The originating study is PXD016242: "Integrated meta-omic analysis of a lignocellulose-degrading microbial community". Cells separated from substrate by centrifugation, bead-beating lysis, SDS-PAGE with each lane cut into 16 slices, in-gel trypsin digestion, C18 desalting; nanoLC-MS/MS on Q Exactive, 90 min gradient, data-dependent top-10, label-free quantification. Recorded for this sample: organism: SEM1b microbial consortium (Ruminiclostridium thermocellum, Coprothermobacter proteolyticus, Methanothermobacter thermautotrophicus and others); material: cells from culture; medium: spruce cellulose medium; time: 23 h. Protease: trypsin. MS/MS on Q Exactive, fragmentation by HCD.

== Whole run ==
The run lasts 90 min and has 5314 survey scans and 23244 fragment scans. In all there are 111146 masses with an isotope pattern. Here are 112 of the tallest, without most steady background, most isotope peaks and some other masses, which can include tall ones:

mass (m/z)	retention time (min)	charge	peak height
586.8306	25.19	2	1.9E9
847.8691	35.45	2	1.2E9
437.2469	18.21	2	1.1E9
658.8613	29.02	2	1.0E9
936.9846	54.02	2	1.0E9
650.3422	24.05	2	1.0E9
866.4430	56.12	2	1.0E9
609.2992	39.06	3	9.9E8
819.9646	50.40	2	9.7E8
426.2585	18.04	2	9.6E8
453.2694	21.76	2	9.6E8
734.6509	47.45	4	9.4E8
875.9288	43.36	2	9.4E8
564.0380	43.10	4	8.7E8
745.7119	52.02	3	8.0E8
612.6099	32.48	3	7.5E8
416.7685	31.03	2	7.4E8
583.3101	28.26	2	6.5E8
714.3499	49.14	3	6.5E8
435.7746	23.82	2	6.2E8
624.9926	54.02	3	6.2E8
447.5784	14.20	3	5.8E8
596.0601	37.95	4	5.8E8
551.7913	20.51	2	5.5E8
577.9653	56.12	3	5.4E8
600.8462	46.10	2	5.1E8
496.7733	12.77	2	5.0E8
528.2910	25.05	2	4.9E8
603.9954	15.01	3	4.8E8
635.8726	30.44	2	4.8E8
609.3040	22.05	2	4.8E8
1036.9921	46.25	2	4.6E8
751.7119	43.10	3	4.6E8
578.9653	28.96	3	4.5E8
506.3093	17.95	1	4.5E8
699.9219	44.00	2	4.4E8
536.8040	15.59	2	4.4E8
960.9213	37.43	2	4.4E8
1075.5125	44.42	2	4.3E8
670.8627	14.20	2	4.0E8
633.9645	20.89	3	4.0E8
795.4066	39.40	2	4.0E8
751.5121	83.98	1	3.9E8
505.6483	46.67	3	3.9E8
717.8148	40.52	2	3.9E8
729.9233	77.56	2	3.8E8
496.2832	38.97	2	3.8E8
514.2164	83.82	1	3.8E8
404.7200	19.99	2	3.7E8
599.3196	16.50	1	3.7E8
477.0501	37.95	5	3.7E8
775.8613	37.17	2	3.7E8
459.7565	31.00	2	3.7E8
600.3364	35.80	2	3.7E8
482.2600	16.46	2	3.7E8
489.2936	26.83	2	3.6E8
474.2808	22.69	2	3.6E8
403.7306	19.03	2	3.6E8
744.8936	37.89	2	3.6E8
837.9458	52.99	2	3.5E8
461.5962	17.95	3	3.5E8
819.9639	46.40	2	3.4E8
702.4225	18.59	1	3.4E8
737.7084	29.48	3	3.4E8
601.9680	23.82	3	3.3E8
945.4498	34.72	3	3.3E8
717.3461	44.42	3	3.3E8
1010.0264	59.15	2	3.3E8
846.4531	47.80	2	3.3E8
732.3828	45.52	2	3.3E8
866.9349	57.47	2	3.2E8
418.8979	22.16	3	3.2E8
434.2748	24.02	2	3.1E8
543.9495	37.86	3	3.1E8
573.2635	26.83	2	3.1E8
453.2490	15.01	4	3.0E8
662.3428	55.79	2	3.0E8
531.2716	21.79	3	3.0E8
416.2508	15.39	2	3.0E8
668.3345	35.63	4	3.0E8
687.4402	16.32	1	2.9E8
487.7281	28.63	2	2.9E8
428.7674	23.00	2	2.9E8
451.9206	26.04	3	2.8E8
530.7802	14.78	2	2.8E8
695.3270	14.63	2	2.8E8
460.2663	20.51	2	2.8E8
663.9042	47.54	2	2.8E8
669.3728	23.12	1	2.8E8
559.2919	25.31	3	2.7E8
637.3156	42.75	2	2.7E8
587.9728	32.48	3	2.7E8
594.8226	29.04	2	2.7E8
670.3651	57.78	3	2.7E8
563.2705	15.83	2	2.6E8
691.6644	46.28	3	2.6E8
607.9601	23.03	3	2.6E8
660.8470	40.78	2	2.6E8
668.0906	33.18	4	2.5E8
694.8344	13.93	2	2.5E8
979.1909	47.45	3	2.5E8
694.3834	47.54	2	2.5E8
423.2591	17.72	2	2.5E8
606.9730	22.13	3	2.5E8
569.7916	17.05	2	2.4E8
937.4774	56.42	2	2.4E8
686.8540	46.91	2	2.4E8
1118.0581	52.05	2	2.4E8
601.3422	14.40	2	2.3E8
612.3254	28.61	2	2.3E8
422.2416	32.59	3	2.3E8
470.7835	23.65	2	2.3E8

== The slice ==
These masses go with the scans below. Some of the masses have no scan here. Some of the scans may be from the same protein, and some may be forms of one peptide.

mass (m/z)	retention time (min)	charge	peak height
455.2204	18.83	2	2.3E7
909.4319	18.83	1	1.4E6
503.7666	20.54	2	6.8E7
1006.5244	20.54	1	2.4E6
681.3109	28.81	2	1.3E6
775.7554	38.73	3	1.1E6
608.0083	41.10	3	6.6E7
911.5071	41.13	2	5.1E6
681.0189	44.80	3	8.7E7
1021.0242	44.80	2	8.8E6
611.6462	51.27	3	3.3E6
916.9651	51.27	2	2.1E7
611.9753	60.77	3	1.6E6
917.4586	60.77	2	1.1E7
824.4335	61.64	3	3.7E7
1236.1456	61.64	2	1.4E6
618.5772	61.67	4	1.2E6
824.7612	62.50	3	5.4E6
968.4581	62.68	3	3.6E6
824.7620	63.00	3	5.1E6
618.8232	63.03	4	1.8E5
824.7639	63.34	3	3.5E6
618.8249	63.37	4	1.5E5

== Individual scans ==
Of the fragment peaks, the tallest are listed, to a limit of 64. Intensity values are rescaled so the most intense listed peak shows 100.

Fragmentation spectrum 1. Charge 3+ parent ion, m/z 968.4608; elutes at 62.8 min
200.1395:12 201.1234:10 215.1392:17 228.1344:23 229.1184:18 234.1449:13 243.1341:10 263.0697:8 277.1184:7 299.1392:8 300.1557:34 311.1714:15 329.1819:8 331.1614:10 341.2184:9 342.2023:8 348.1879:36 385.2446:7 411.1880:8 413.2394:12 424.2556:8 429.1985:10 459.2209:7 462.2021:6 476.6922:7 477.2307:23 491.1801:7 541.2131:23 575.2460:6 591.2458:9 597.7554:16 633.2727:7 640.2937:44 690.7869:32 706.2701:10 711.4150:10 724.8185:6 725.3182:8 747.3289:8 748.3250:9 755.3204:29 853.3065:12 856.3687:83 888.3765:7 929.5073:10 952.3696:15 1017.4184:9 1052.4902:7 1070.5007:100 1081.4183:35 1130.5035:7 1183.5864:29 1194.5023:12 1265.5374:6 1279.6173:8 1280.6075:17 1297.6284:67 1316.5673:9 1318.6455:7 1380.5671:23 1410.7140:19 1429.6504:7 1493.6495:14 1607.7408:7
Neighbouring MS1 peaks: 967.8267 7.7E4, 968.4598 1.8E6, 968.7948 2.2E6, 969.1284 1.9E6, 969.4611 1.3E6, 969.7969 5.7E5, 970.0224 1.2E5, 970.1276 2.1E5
Peak annotations:
y9	1070.5007
y7	856.3687
y11	1297.6284
y5	640.2937
y3	348.1879
b9	1081.4183
int IAD	300.1557
b12^2	690.7869
y6	755.3204
y10	1183.5864
int IN	228.1344
b12	1380.5671
b9^2	541.2131
y4	477.2307
y12	1410.7140
int VE	229.1184
int LT	215.1392
y11-NH3	1280.6075
b10^2	597.7554
int NLT-H2O	311.1714
b8	952.3696
b13	1493.6495
y2	234.1449
b7	853.3065
int IN-CO	200.1395
b10	1194.5023
int VEIA	413.2394
int EIAD	429.1985
int VE-CO	201.1234
b6	706.2701
int EI	243.1341
y3-NH3	331.1614
b9-CH4SO	1017.4184
int LIN	341.2184
b5	591.2458
b12-CH4SO	1316.5673
int VEI	342.2023
y11-H2O	1279.6173
b13^2	747.3289
int DM[+15.9949]	263.0697
int NLT	329.1819
b11^2	633.2727
b13-CH4SO	1429.6504
b8-CH4SO	888.3765
y4-H2O	459.2209
int EDM[+15.9949]V	491.1801
b10-CH4SO	1130.5035
y9-H2O	1052.4902
b8^2	476.6922
b11	1265.5374
b4	462.2021
Shortlist:
1. GM[+15.9949]KEEDM[+15.9949]VEIADLINLTITDYENSK, near certain, 99%

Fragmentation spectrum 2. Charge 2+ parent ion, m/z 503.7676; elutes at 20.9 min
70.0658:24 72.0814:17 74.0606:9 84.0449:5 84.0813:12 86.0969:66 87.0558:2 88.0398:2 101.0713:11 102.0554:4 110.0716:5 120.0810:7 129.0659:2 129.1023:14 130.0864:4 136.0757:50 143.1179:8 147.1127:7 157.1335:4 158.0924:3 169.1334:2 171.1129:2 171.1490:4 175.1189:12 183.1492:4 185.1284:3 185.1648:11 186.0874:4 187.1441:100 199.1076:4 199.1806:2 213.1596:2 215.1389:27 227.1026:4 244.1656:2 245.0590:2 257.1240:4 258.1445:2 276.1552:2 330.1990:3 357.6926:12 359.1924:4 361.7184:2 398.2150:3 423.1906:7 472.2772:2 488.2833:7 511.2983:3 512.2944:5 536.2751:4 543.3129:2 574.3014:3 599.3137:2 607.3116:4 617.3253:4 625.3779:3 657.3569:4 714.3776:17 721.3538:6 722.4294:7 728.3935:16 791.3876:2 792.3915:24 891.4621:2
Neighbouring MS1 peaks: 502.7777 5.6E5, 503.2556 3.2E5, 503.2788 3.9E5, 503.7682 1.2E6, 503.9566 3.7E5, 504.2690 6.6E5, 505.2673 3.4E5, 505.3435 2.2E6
Peak annotations:
a2	187.1441
immonium L/I	86.0969
b2	215.1389
y7	792.3915
y7-CH4SO	728.3935
y1-H2O	129.1023
immonium K-NH3	84.0813
a1	74.0606
y3	423.1906
y1	147.1127
y6	721.3538
immonium E-H2O	84.0449
int AN	186.0874
y3-CH4SO	359.1924
int LA-CO	157.1335
y6-CH4SO	657.3569
y5	607.3116
y4	536.2751
int ANA	257.1240
y1-NH3	130.0864
immonium E	102.0554
int AN-CO	158.0924
int LA	185.1284
y2	276.1552
immonium N	87.0558
y2-H2O	258.1445
y5-CH4SO	543.3129
y4-CH4SO	472.2772
Shortlist:
1. TLANALM[+15.9949]EK, near certain, 99%

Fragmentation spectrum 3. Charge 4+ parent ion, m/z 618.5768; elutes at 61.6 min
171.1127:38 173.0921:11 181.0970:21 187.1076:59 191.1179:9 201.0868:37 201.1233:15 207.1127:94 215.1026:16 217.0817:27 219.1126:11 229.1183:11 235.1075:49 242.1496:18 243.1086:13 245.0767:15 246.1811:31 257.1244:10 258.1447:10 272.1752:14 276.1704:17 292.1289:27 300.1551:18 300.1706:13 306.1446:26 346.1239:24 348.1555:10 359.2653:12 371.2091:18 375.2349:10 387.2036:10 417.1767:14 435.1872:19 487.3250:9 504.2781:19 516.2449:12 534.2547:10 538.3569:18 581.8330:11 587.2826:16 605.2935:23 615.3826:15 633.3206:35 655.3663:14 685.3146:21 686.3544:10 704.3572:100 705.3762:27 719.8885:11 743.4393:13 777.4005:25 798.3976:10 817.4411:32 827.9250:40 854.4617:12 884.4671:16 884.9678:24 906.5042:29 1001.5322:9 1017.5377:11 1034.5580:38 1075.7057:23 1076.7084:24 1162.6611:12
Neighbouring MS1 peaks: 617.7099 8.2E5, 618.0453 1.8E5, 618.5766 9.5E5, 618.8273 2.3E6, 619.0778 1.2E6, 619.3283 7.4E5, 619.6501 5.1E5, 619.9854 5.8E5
Peak annotations:
b7	704.3572
y13^2	827.9250
y8	1034.5580
b2	171.1127
b8	817.4411
y2	246.1811
y7	906.5042
int SFA	306.1446
y12^2	777.4005
int TDE	346.1239
y14^2+i	884.9678
b6	605.2935
int SFAE	435.1872
int AEV	300.1551
y14^2	884.4671
b6-H2O	587.2826
y5	615.3826
y10^2	655.3663
y6	743.4393
y9	1162.6611
y3	359.2653
y8-NH3	1017.5377
y9^2	581.8330
y11^2	719.8885
b7-H2O	686.3544
b4-H2O	387.2036
b3	258.1447
int FAE	348.1555
y4	487.3250
Shortlist:
1. AVSFAEVLTDEFKQYQQQIVK, near certain, 98%

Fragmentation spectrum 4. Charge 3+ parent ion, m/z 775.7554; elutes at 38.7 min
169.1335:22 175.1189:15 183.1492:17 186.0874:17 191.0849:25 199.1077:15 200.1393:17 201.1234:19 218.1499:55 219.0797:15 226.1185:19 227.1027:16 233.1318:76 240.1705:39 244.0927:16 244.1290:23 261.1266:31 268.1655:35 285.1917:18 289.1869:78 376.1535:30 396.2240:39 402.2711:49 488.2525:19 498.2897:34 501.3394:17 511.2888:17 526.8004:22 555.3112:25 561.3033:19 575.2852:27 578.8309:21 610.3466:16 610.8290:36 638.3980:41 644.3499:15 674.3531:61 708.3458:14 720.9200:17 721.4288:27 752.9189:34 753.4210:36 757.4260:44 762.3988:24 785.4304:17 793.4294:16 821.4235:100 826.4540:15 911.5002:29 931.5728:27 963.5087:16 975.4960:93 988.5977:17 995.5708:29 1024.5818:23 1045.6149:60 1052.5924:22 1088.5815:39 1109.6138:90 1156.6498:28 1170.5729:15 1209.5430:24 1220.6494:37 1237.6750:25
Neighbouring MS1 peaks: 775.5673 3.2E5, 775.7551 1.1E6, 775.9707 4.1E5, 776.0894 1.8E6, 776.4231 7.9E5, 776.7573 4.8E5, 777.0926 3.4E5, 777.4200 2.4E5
Peak annotations:
b7	821.4235
b9	975.4960
y11	1109.6138
y3	289.1869
a2	233.1318
b6	674.3531
y11-CH4SO	1045.6149
y2	218.1499
y4	402.2711
b7-CH4SO	757.4260
y6	638.3980
b10	1088.5815
int PGIQ	396.2240
y12-NH3	1220.6494
y12-NH3^2	610.8290
y15^2+i	753.4210
int PGI	268.1655
y9^2	498.2897
y15^2	752.9189
b2	261.1266
b3	376.1535
y18^2	911.5002
y9	995.5708
y9-CH4SO	931.5728
b5	575.2852
y11^2	555.3112
y12	1237.6750
b15-NH3^2	762.3988
b10-CH4SO	1024.5818
int DK	244.1290
y10^2	526.8004
y10	1052.5924
b9^2	488.2525
y2-NH3	201.1234
y5	501.3394
int QG	186.0874
y2-H2O	200.1393
b5-CH4SO	511.2888
y7	785.4304
y15-CH4SO^2	720.9200
y10-CH4SO	988.5977
a7	793.4294
y16^2	826.4540
Shortlist:
1. M[+15.9949]IDKAVFPGIQGGPLM[+15.9949]HVIAAK, near certain, 99%

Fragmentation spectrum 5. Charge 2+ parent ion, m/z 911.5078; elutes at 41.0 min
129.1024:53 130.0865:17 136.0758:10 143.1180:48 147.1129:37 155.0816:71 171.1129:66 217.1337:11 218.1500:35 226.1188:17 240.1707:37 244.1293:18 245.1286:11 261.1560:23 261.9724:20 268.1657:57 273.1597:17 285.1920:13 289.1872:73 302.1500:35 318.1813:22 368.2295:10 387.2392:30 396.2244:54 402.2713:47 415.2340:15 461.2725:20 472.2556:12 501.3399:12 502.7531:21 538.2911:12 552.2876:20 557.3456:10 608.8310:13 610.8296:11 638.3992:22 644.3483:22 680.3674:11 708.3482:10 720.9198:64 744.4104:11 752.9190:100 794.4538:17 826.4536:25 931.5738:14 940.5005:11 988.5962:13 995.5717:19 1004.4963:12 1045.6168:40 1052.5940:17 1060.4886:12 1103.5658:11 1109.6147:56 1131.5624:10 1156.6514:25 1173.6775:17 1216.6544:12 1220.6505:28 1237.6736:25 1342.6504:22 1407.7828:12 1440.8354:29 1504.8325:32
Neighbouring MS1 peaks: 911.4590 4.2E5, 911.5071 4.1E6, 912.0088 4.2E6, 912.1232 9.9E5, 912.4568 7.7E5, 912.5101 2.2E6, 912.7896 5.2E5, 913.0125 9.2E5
Against scan 4, this peptide measures about 503.24 Da lighter. Shared peaks include that scan's y5, y6, y9, y10, y11, y12, y15^2 and y16^2. Shifted by that mass: scan 4's b6 to 171.1129 (b2 here), b7 to 318.1813 (b3 here), b9 to 472.2556 (b5 here).
Peak annotations:
y15^2	752.9190
y3	289.1872
int PG	155.0816
b2	171.1129
y15-CH4SO^2	720.9198
int PGI	268.1657
y11	1109.6147
int PGIQ	396.2244
y1-H2O	129.1024
a2	143.1180
y4	402.2713
y11-CH4SO	1045.6168
y1	147.1129
y2	218.1500
int FPG	302.1500
y15	1504.8325
a4	387.2392
y15-CH4SO	1440.8354
y12-NH3	1220.6505
y16^2	826.4536
y12	1237.6736
b3	318.1813
y6	638.3992
y9	995.5717
y10	1052.5940
y12-CH4SO	1173.6775
y1-NH3	130.0865
y16-CH4SO^2	794.4538
b4	415.2340
y9-CH4SO	931.5738
y10-CH4SO	988.5962
y14	1407.7828
y5	501.3399
b5	472.2556
y15-NH3^2	744.4104
y12-NH3^2	610.8296
int FP	245.1286
int FP-CO	217.1337
Shortlist:
1. AVFPGIQGGPLM[+15.9949]HVIAAK, near certain, 99%

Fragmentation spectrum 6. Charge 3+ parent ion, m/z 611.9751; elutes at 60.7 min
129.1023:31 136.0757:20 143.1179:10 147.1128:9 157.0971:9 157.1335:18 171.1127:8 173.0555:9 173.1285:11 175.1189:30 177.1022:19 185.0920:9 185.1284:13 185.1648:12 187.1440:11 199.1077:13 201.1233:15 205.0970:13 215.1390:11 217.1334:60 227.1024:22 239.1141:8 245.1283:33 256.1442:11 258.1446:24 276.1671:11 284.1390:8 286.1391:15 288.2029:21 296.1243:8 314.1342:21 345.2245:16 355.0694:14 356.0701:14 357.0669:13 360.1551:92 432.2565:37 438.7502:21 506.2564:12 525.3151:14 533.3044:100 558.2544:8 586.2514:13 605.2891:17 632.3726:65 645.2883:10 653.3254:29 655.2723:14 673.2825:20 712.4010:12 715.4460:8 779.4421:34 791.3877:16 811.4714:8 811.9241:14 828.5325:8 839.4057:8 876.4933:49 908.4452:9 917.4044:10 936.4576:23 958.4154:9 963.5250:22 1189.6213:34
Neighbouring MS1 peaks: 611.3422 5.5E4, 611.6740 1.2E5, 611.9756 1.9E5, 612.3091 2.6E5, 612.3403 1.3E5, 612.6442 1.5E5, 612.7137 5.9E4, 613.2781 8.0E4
Peak annotations:
y5	533.3044
int PFD	360.1551
y6	632.3726
y8	876.4933
y4	432.2565
y7	779.4421
y11	1189.6213
y1	175.1189
a3	258.1446
y9	963.5250
y8^2	438.7502
y2	288.2029
int PES	314.1342
int PFDPES	673.2825
y3	345.2245
b3	286.1391
int PFDPE	586.2514
b6	645.2883
b2	173.0555
b9	958.4154
int PES-H2O	296.1243
int PESPF	558.2544
Shortlist:
1. N[+0.9840]GIPFDPESPFVTSGIR, near certain, 98%

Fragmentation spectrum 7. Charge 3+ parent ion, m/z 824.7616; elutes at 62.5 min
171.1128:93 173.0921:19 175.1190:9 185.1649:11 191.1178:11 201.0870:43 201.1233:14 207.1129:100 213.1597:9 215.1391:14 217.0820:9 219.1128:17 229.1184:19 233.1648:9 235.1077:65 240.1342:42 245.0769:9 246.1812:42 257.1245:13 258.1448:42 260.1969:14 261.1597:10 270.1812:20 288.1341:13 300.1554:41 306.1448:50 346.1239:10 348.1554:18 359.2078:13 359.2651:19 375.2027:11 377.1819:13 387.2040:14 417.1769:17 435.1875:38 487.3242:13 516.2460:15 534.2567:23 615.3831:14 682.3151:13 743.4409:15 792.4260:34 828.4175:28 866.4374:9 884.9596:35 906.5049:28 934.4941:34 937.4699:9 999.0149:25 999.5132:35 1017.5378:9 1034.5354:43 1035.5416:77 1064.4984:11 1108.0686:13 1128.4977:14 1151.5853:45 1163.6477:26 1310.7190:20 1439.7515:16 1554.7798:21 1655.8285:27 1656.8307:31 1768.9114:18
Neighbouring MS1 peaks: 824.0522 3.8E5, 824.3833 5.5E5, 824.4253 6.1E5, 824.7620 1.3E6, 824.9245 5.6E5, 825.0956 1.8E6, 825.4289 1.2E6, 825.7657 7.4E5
Compared with scan 3, the neutral mass is about 0.98 Da heavier. The peaks in common include scan 3's b2, b3, y2, y3, y4, y5, y6 and y7. Moved by the same mass, divided by the ion's charge: scan 3's y8 to 1035.5416, y9 to 1163.6477, y13^2 to 828.4175, y14^2 to 884.9596.
Peak annotations:
int SF-CO	207.1129
b2	171.1128
y8	1035.5416
int SF	235.1077
int SFA	306.1448
y19^2	1151.5853
y17^2	1034.5354
int AE	201.0870
b3-H2O	240.1342
y2	246.1812
b3	258.1448
int AEV	300.1554
int SFAE	435.1875
y14^2	884.9596
y16^2+i	999.5132
y15^2	934.4941
y13+i	1656.8307
y7	906.5049
y13^2	828.4175
y13	1655.8285
y9	1163.6477
y16^2	999.0149
int EFKQ[+0.9840]	534.2567
y12	1554.7798
y10	1310.7190
int AE-CO	173.0921
int EV	229.1184
y3	359.2651
int FAE	348.1554
y14	1768.9114
int FA	219.1128
y11	1439.7515
y6	743.4409
int EV-CO	201.1233
int LT	215.1391
y5	615.3831
b4-H2O	387.2040
y4	487.3242
int SFA-H2O	288.1341
int QQ	257.1245
y18^2	1108.0686
int FA-CO	191.1178
int VL-CO	185.1649
int TDE	346.1239
int VL	213.1597
int TD	217.0820
int DE	245.0769
Shortlist:
1. AVSFAEVLTDEFKQ[+0.9840]YQQQIVK, near certain, 99%

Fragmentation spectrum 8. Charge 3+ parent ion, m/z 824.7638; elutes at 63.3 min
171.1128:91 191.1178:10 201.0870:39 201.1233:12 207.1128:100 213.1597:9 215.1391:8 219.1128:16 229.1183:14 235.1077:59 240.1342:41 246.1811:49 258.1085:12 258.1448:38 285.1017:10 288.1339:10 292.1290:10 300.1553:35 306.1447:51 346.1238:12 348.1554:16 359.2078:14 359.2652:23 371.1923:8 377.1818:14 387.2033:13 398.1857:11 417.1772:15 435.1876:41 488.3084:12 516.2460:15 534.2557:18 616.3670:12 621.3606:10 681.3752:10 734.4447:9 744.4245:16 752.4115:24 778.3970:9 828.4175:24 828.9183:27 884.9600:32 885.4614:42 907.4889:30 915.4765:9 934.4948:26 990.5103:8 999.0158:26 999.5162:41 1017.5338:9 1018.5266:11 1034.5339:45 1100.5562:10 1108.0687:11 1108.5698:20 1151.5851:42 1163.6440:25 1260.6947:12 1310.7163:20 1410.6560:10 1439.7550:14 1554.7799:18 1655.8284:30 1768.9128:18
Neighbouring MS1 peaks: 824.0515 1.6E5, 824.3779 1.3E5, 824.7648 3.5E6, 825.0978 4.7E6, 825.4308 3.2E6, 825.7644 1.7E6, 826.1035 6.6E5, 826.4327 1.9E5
The same precursor as scan 7. A modification may sit on another residue here, which would move the fragments between the two sites. The peaks in common include scan 7's y13^2, y14, y14^2, y15^2, y16^2, y17^2, y18^2 and y19^2.
Peak annotations:
int SF-CO	207.1128
b2	171.1128
int SF	235.1077
int SFA	306.1447
y2	246.1811
y17^2	1034.5339
y14^2+i	885.4614
y19^2	1151.5851
y16^2+i	999.5162
b3-H2O	240.1342
int SFAE	435.1876
int AE	201.0870
b3	258.1448
int AEV	300.1553
y14^2	884.9600
y13	1655.8284
y7	907.4889
y13^2+i	828.9183
y16^2	999.0158
y15^2	934.4948
y9	1163.6440
y13^2	828.4175
y3	359.2652
y18^2+i	1108.5698
y10	1310.7163
y14	1768.9128
y12	1554.7799
int FA	219.1128
int FAE	348.1554
y6	744.4245
y11	1439.7550
int EV	229.1183
b4-H2O	387.2033
y5	616.3670
y4	488.3084
int QQ[+0.9840]	258.1085
int TDE	346.1238
int EV-CO	201.1233
y18^2	1108.0687
y8-NH3	1018.5266
int QY	292.1290
int SFA-H2O	288.1339
int FA-CO	191.1178
int VL	213.1597
y16-NH3^2	990.5103
int QQ[+0.9840]I	371.1923
int LT	215.1391
Shortlist:
1. AVSFAEVLTDEFKQYQQQ[+0.9840]IVK, very likely, 95%

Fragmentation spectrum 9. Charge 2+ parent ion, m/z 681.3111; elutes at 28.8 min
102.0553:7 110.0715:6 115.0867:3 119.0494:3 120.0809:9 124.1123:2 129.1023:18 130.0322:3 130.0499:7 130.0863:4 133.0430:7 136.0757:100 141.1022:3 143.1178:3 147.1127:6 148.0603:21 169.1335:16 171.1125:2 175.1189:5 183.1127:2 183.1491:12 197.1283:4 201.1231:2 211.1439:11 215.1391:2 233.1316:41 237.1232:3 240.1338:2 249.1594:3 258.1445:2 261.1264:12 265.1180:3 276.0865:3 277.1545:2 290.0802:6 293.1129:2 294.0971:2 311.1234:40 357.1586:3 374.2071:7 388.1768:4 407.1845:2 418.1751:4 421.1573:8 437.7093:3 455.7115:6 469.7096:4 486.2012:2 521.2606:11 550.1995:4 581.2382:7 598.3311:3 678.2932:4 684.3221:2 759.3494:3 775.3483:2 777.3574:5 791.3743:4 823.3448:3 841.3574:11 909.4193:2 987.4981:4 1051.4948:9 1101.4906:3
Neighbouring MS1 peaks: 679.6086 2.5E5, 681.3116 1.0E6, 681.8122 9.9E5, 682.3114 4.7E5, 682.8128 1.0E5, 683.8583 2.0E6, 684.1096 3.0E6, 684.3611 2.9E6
Peak annotations:
immonium Y	136.0757
a2	233.1316
y2	311.1234
y1	148.0603
b2	261.1264
int PL-CO	183.1491
b6	841.3574
int PL	211.1439
y4	521.2606
b8	1051.4948
b3	421.1573
int C[+57.0215]EKY	581.2382
immonium E	102.0553
y1-H2O	130.0499
int YPL	374.2071
immonium C(cam)	133.0430
int C[+57.0215]E	290.0802
b6-CH4SO	777.3574
int C[+57.0215]EK	418.1751
b4	550.1995
b2-CH4SO	197.1283
b5	678.2932
b8-CH4SO	987.4981
b7^2	469.7096
b6-H2O	823.3448
int LY-CO	249.1594
b3-CH4SO	357.1586
y8	1101.4906
y5	684.3221
y2-H2O	293.1129
y3-NH3	407.1845
int EK-H2O	240.1338
int EK	258.1445
int LY	277.1545
y2-NH3	294.0971
b4-CH4SO	486.2012
Shortlist:
1. M[+15.9949]LC[+57.0215]EKYPLYQ[+0.9840], near certain, 99%

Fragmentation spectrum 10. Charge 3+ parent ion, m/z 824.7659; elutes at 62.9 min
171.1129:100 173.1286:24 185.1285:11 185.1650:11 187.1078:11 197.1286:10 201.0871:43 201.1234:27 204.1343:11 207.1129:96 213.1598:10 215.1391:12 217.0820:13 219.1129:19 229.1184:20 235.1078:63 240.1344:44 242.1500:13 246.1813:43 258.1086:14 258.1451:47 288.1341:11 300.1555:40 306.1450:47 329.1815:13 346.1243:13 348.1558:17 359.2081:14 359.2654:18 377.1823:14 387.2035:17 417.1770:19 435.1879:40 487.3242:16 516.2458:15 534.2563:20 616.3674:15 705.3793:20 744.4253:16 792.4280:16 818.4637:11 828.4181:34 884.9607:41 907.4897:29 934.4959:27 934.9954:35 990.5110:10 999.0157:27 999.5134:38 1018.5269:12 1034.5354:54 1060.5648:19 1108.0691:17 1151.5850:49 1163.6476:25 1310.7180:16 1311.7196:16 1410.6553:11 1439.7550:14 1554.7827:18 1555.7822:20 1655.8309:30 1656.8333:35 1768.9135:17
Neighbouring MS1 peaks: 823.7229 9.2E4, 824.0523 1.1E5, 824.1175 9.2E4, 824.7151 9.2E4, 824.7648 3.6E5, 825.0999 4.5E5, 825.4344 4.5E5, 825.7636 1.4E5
Same precursor as scan 8 and at about the same time. A modification may sit on another residue here, which would move the fragments between the two sites. Shared peaks include scan 8's y13^2, y14, y14^2, y15^2, y16^2, y17^2, y18^2 and y19^2.
Peak annotations:
b2	171.1129
int SF-CO	207.1129
int SF	235.1078
y17^2	1034.5354
y19^2	1151.5850
int SFA	306.1450
b3	258.1451
b3-H2O	240.1344
int AE	201.0871
y2	246.1813
y14^2	884.9607
int SFAE	435.1879
int AEV	300.1555
y16^2+i	999.5134
y15^2+i	934.9954
y13+i	1656.8333
y13^2	828.4181
y13	1655.8309
y7	907.4897
int EV-CO	201.1234
y16^2	999.0157
y15^2	934.4959
y9	1163.6476
int EV	229.1184
y12+i	1555.7822
int FA	219.1129
y3	359.2654
y12	1554.7827
y18^2	1108.0691
b4-H2O	387.2035
y14	1768.9135
int FAE	348.1558
y4	487.3242
y6	744.4253
y10	1310.7180
y10+i	1311.7196
y5	616.3674
y11	1439.7550
int QQ[+0.9840]	258.1086
int TD	217.0820
int QI	242.1500
int TDE	346.1243
y8-NH3	1018.5269
int LT	215.1391
int VL-CO	185.1650
int VS	187.1078
int SFA-H2O	288.1341
int LT-H2O	197.1286
int VL	213.1598
y16-NH3^2	990.5110
Shortlist:
1. AVSFAEVLTDEFKQYQQ[+0.9840]QIVK, very likely, 90%

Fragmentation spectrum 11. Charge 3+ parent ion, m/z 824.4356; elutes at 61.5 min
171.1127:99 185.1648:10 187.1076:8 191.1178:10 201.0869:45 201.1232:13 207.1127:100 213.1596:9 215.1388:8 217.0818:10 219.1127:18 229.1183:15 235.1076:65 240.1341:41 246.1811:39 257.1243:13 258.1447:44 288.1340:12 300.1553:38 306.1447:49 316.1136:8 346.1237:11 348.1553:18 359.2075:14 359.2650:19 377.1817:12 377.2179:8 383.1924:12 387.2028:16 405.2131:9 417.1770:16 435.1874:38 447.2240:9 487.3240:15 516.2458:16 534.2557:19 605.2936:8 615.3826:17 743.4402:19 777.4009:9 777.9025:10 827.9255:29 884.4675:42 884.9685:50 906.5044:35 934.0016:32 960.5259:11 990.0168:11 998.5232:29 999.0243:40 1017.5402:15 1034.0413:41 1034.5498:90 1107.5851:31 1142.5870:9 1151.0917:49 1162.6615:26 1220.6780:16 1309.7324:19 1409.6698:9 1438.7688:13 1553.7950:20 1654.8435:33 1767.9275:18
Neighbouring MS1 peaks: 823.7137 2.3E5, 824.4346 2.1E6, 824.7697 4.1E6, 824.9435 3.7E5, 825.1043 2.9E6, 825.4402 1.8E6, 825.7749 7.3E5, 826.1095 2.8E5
Same neutral mass as scan 3, in a different charge state and at about the same time. The peaks in common include scan 3's y4, y5, y6, y7, y9, y12^2, y13^2 and y14^2.
Peak annotations:
int SF-CO	207.1127
b2	171.1127
y17^2+i	1034.5498
int SF	235.1076
y14^2+i	884.9685
int SFA	306.1447
y19^2	1151.0917
int AE	201.0869
b3	258.1447
y14^2	884.4675
y17^2	1034.0413
b3-H2O	240.1341
y16^2+i	999.0243
y2	246.1811
int SFAE	435.1874
int AEV	300.1553
y7	906.5044
y13	1654.8435
y15^2	934.0016
y18^2	1107.5851
y16^2	998.5232
y13^2	827.9255
y9	1162.6615
y12	1553.7950
y3	359.2650
y10	1309.7324
y6	743.4402
int FAE	348.1553
y14	1767.9275
int FA	219.1127
y5	615.3826
b4-H2O	387.2028
y4	487.3240
int EV	229.1183
y8-NH3	1017.5402
y11	1438.7688
int EV-CO	201.1232
int QQ	257.1243
int SFA-H2O	288.1340
y16-NH3^2	990.0168
int TDE	346.1237
int FA-CO	191.1178
y12^2+i	777.9025
int VL-CO	185.1648
int TD	217.0818
y12^2	777.4009
y19-NH3^2	1142.5870
b4	405.2131
int VL	213.1596
int FAEV	447.2240
int VS	187.1076
b6	605.2936
int LT	215.1388
a4	377.2179
Shortlist:
1. AVSFAEVLTDEFKQYQQQIVK, near certain, 99%

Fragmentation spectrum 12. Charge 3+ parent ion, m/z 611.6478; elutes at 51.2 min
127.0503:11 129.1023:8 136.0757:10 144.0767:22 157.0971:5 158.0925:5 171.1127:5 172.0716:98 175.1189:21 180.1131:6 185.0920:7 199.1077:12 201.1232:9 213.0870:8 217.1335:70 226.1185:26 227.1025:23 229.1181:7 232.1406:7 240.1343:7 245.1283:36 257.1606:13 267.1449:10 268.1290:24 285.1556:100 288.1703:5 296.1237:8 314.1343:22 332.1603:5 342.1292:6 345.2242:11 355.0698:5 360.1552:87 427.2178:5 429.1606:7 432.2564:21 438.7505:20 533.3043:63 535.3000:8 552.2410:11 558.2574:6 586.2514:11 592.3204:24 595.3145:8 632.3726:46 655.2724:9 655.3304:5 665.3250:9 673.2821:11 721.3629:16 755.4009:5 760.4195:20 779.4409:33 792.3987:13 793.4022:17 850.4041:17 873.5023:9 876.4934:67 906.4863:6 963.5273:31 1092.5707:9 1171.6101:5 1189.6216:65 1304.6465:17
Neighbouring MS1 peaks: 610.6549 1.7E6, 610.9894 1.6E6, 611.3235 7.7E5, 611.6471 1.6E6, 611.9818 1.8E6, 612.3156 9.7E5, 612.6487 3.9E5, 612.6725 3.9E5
Against scan 6, the neutral mass is about 0.98 Da lighter. The peaks in common include that scan's y4, y5, y6, y7, y8, y8^2, y9 and y11. Moved by the same mass: scan 6's b2 to 172.0716, b3 to 285.1556.
Peak annotations:
b3	285.1556
b2	172.0716
int PFD	360.1552
int PF-CO	217.1335
y8	876.4934
y11	1189.6216
y5	533.3043
y6	632.3726
int PF	245.1283
y7	779.4409
y9	963.5273
b3-NH3	268.1290
int PE	227.1025
a2	144.0767
int PES	314.1343
y1	175.1189
y4	432.2564
y8^2	438.7505
y12	1304.6465
a3	257.1606
int PE-CO	199.1077
int PFDPE	586.2514
int PFDPES	673.2821
y3	345.2242
b3-H2O	267.1449
y10	1092.5707
int VT	201.1232
y11^2	595.3145
int DP	213.0870
int PES-H2O	296.1237
int SP	185.0920
int DPES	429.1606
int DPE	342.1292
int PESPF	558.2574
int GI	171.1127
y11-H2O	1171.6101
int SPF	332.1603
y1-NH3	158.0925
int SP-CO	157.0971
Shortlist:
1. NGIPFDPESPFVTSGIR, near certain, 99%
Apparently also in the isolation window: GNPTVEVEVIAEGGFVGR, charge 3, m/z 610.65; its peaks: y2 232.1406, y5 535.3000, y6 592.3204, y7 721.3629, y8 792.3987

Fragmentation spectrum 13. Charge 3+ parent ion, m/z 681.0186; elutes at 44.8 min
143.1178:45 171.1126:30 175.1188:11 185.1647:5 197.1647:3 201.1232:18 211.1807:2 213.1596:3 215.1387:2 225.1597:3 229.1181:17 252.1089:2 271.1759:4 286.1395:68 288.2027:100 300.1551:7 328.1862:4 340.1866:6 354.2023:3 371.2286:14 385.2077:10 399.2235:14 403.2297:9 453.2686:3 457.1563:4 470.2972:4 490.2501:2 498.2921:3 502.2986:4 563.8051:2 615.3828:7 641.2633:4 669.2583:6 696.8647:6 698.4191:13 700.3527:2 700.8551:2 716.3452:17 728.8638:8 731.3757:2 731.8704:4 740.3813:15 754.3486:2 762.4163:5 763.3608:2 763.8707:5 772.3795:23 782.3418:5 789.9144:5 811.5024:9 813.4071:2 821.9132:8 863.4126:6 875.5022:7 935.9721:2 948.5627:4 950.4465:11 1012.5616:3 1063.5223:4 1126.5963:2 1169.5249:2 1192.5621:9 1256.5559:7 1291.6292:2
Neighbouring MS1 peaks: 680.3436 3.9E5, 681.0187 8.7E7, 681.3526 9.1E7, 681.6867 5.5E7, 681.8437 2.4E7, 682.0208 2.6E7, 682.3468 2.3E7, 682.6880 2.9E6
Peak annotations:
y2	288.2027
b3	286.1395
a2	143.1178
b2	171.1126
y14^2	772.3795
int ID-CO	201.1232
int ID	229.1181
y14-CH4SO^2	740.3813
a4	371.2286
b4	399.2235
y6-CH4SO	698.4191
y1	175.1188
y3	403.2297
y7-CH4SO	811.5024
y13^2	728.8638
y15^2	821.9132
y7	875.5022
y5	615.3828
y13-CH4SO^2	696.8647
y6	762.4163
y15-CH4SO^2	789.9144
y14-NH3^2	763.8707
int LV-CO	185.1647
int DLV	328.1862
y4	502.2986
y8-CH4SO	948.5627
y2-NH3	271.1759
a5	470.2972
b5	498.2921
y8	1012.5616
int LV	213.1596
y17^2	935.9721
y15-NH3^2	813.4071
y9^2	563.8051
y12^2+i	700.8551
y9	1126.5963
int NH	252.1089
y12^2	700.3527
Shortlist:
1. GIDLVSGGTDNHLM[+15.9949]LVDLR, near certain, 99%

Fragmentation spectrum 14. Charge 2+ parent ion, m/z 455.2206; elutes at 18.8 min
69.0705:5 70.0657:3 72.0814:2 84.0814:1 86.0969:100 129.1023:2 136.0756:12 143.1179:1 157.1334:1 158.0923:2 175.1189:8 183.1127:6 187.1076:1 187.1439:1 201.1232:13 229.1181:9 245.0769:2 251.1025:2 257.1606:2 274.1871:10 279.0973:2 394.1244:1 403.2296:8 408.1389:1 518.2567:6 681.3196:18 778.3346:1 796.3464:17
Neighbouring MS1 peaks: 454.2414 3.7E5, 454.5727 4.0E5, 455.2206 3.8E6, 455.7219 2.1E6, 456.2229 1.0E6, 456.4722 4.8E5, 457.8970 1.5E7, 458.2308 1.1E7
Peak annotations:
immonium L/I	86.0969
y5	681.3196
y6	796.3464
a2	201.1232
immonium Y	136.0756
y2	274.1871
b2	229.1181
y1	175.1189
y3	403.2296
y4	518.2567
int DY	279.0973
immonium V	72.0814
int DY-CO	251.1025
y1-NH3	158.0923
y2-NH3	257.1606
int DE	245.0769
y6-H2O	778.3346
int YDE	408.1389
int DYD	394.1244
Shortlist:
1. IDYDEVR, near certain, 99%

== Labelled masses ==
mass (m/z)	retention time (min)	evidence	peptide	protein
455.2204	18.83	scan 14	IDYDEVR	glyA
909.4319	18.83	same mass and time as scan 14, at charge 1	IDYDEVR	glyA
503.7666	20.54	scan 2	TLANALM[+15.9949]EK	glyA
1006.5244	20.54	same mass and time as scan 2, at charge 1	TLANALM[+15.9949]EK	glyA
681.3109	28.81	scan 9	M[+15.9949]LC[+57.0215]EKYPLYQ[+0.9840]	glyA
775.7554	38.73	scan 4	M[+15.9949]IDKAVFPGIQGGPLM[+15.9949]HVIAAK	glyA
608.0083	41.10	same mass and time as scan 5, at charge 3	AVFPGIQGGPLM[+15.9949]HVIAAK	glyA
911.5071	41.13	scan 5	AVFPGIQGGPLM[+15.9949]HVIAAK	glyA
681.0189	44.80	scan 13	GIDLVSGGTDNHLM[+15.9949]LVDLR	glyA
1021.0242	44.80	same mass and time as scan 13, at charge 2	GIDLVSGGTDNHLM[+15.9949]LVDLR	glyA
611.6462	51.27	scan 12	NGIPFDPESPFVTSGIR	glyA
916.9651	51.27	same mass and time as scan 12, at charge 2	NGIPFDPESPFVTSGIR	glyA
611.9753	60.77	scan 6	N[+0.9840]GIPFDPESPFVTSGIR	glyA
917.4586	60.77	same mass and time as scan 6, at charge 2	N[+0.9840]GIPFDPESPFVTSGIR	glyA
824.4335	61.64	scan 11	AVSFAEVLTDEFKQYQQQIVK	glyA
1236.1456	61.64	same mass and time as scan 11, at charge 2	AVSFAEVLTDEFKQYQQQIVK	glyA
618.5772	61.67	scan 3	AVSFAEVLTDEFKQYQQQIVK	glyA
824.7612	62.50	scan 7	AVSFAEVLTDEFKQ[+0.9840]YQQQIVK	glyA
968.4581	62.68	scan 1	GM[+15.9949]KEEDM[+15.9949]VEIADLINLTITDYENSK	glyA
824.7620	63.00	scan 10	AVSFAEVLTDEFKQYQQ[+0.9840]QIVK	glyA
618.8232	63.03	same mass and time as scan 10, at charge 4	AVSFAEVLTDEFKQYQQ[+0.9840]QIVK	glyA
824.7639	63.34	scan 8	AVSFAEVLTDEFKQYQQQ[+0.9840]IVK	glyA
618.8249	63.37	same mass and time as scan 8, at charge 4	AVSFAEVLTDEFKQYQQQ[+0.9840]IVK	glyA

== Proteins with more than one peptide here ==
- Scans 1, 2, 3, 4, 5, 6, 7, 8, 9, 10, 11, 12, 13 and 14: 9 peptides of Serine hydroxymethyltransferase (glyA, A3DEB1, Acetivibrio thermocellus). These scans cover residues 153-159, 248-290, 294-321, 344-360, 370-394 and 403-412 of its 412 residues.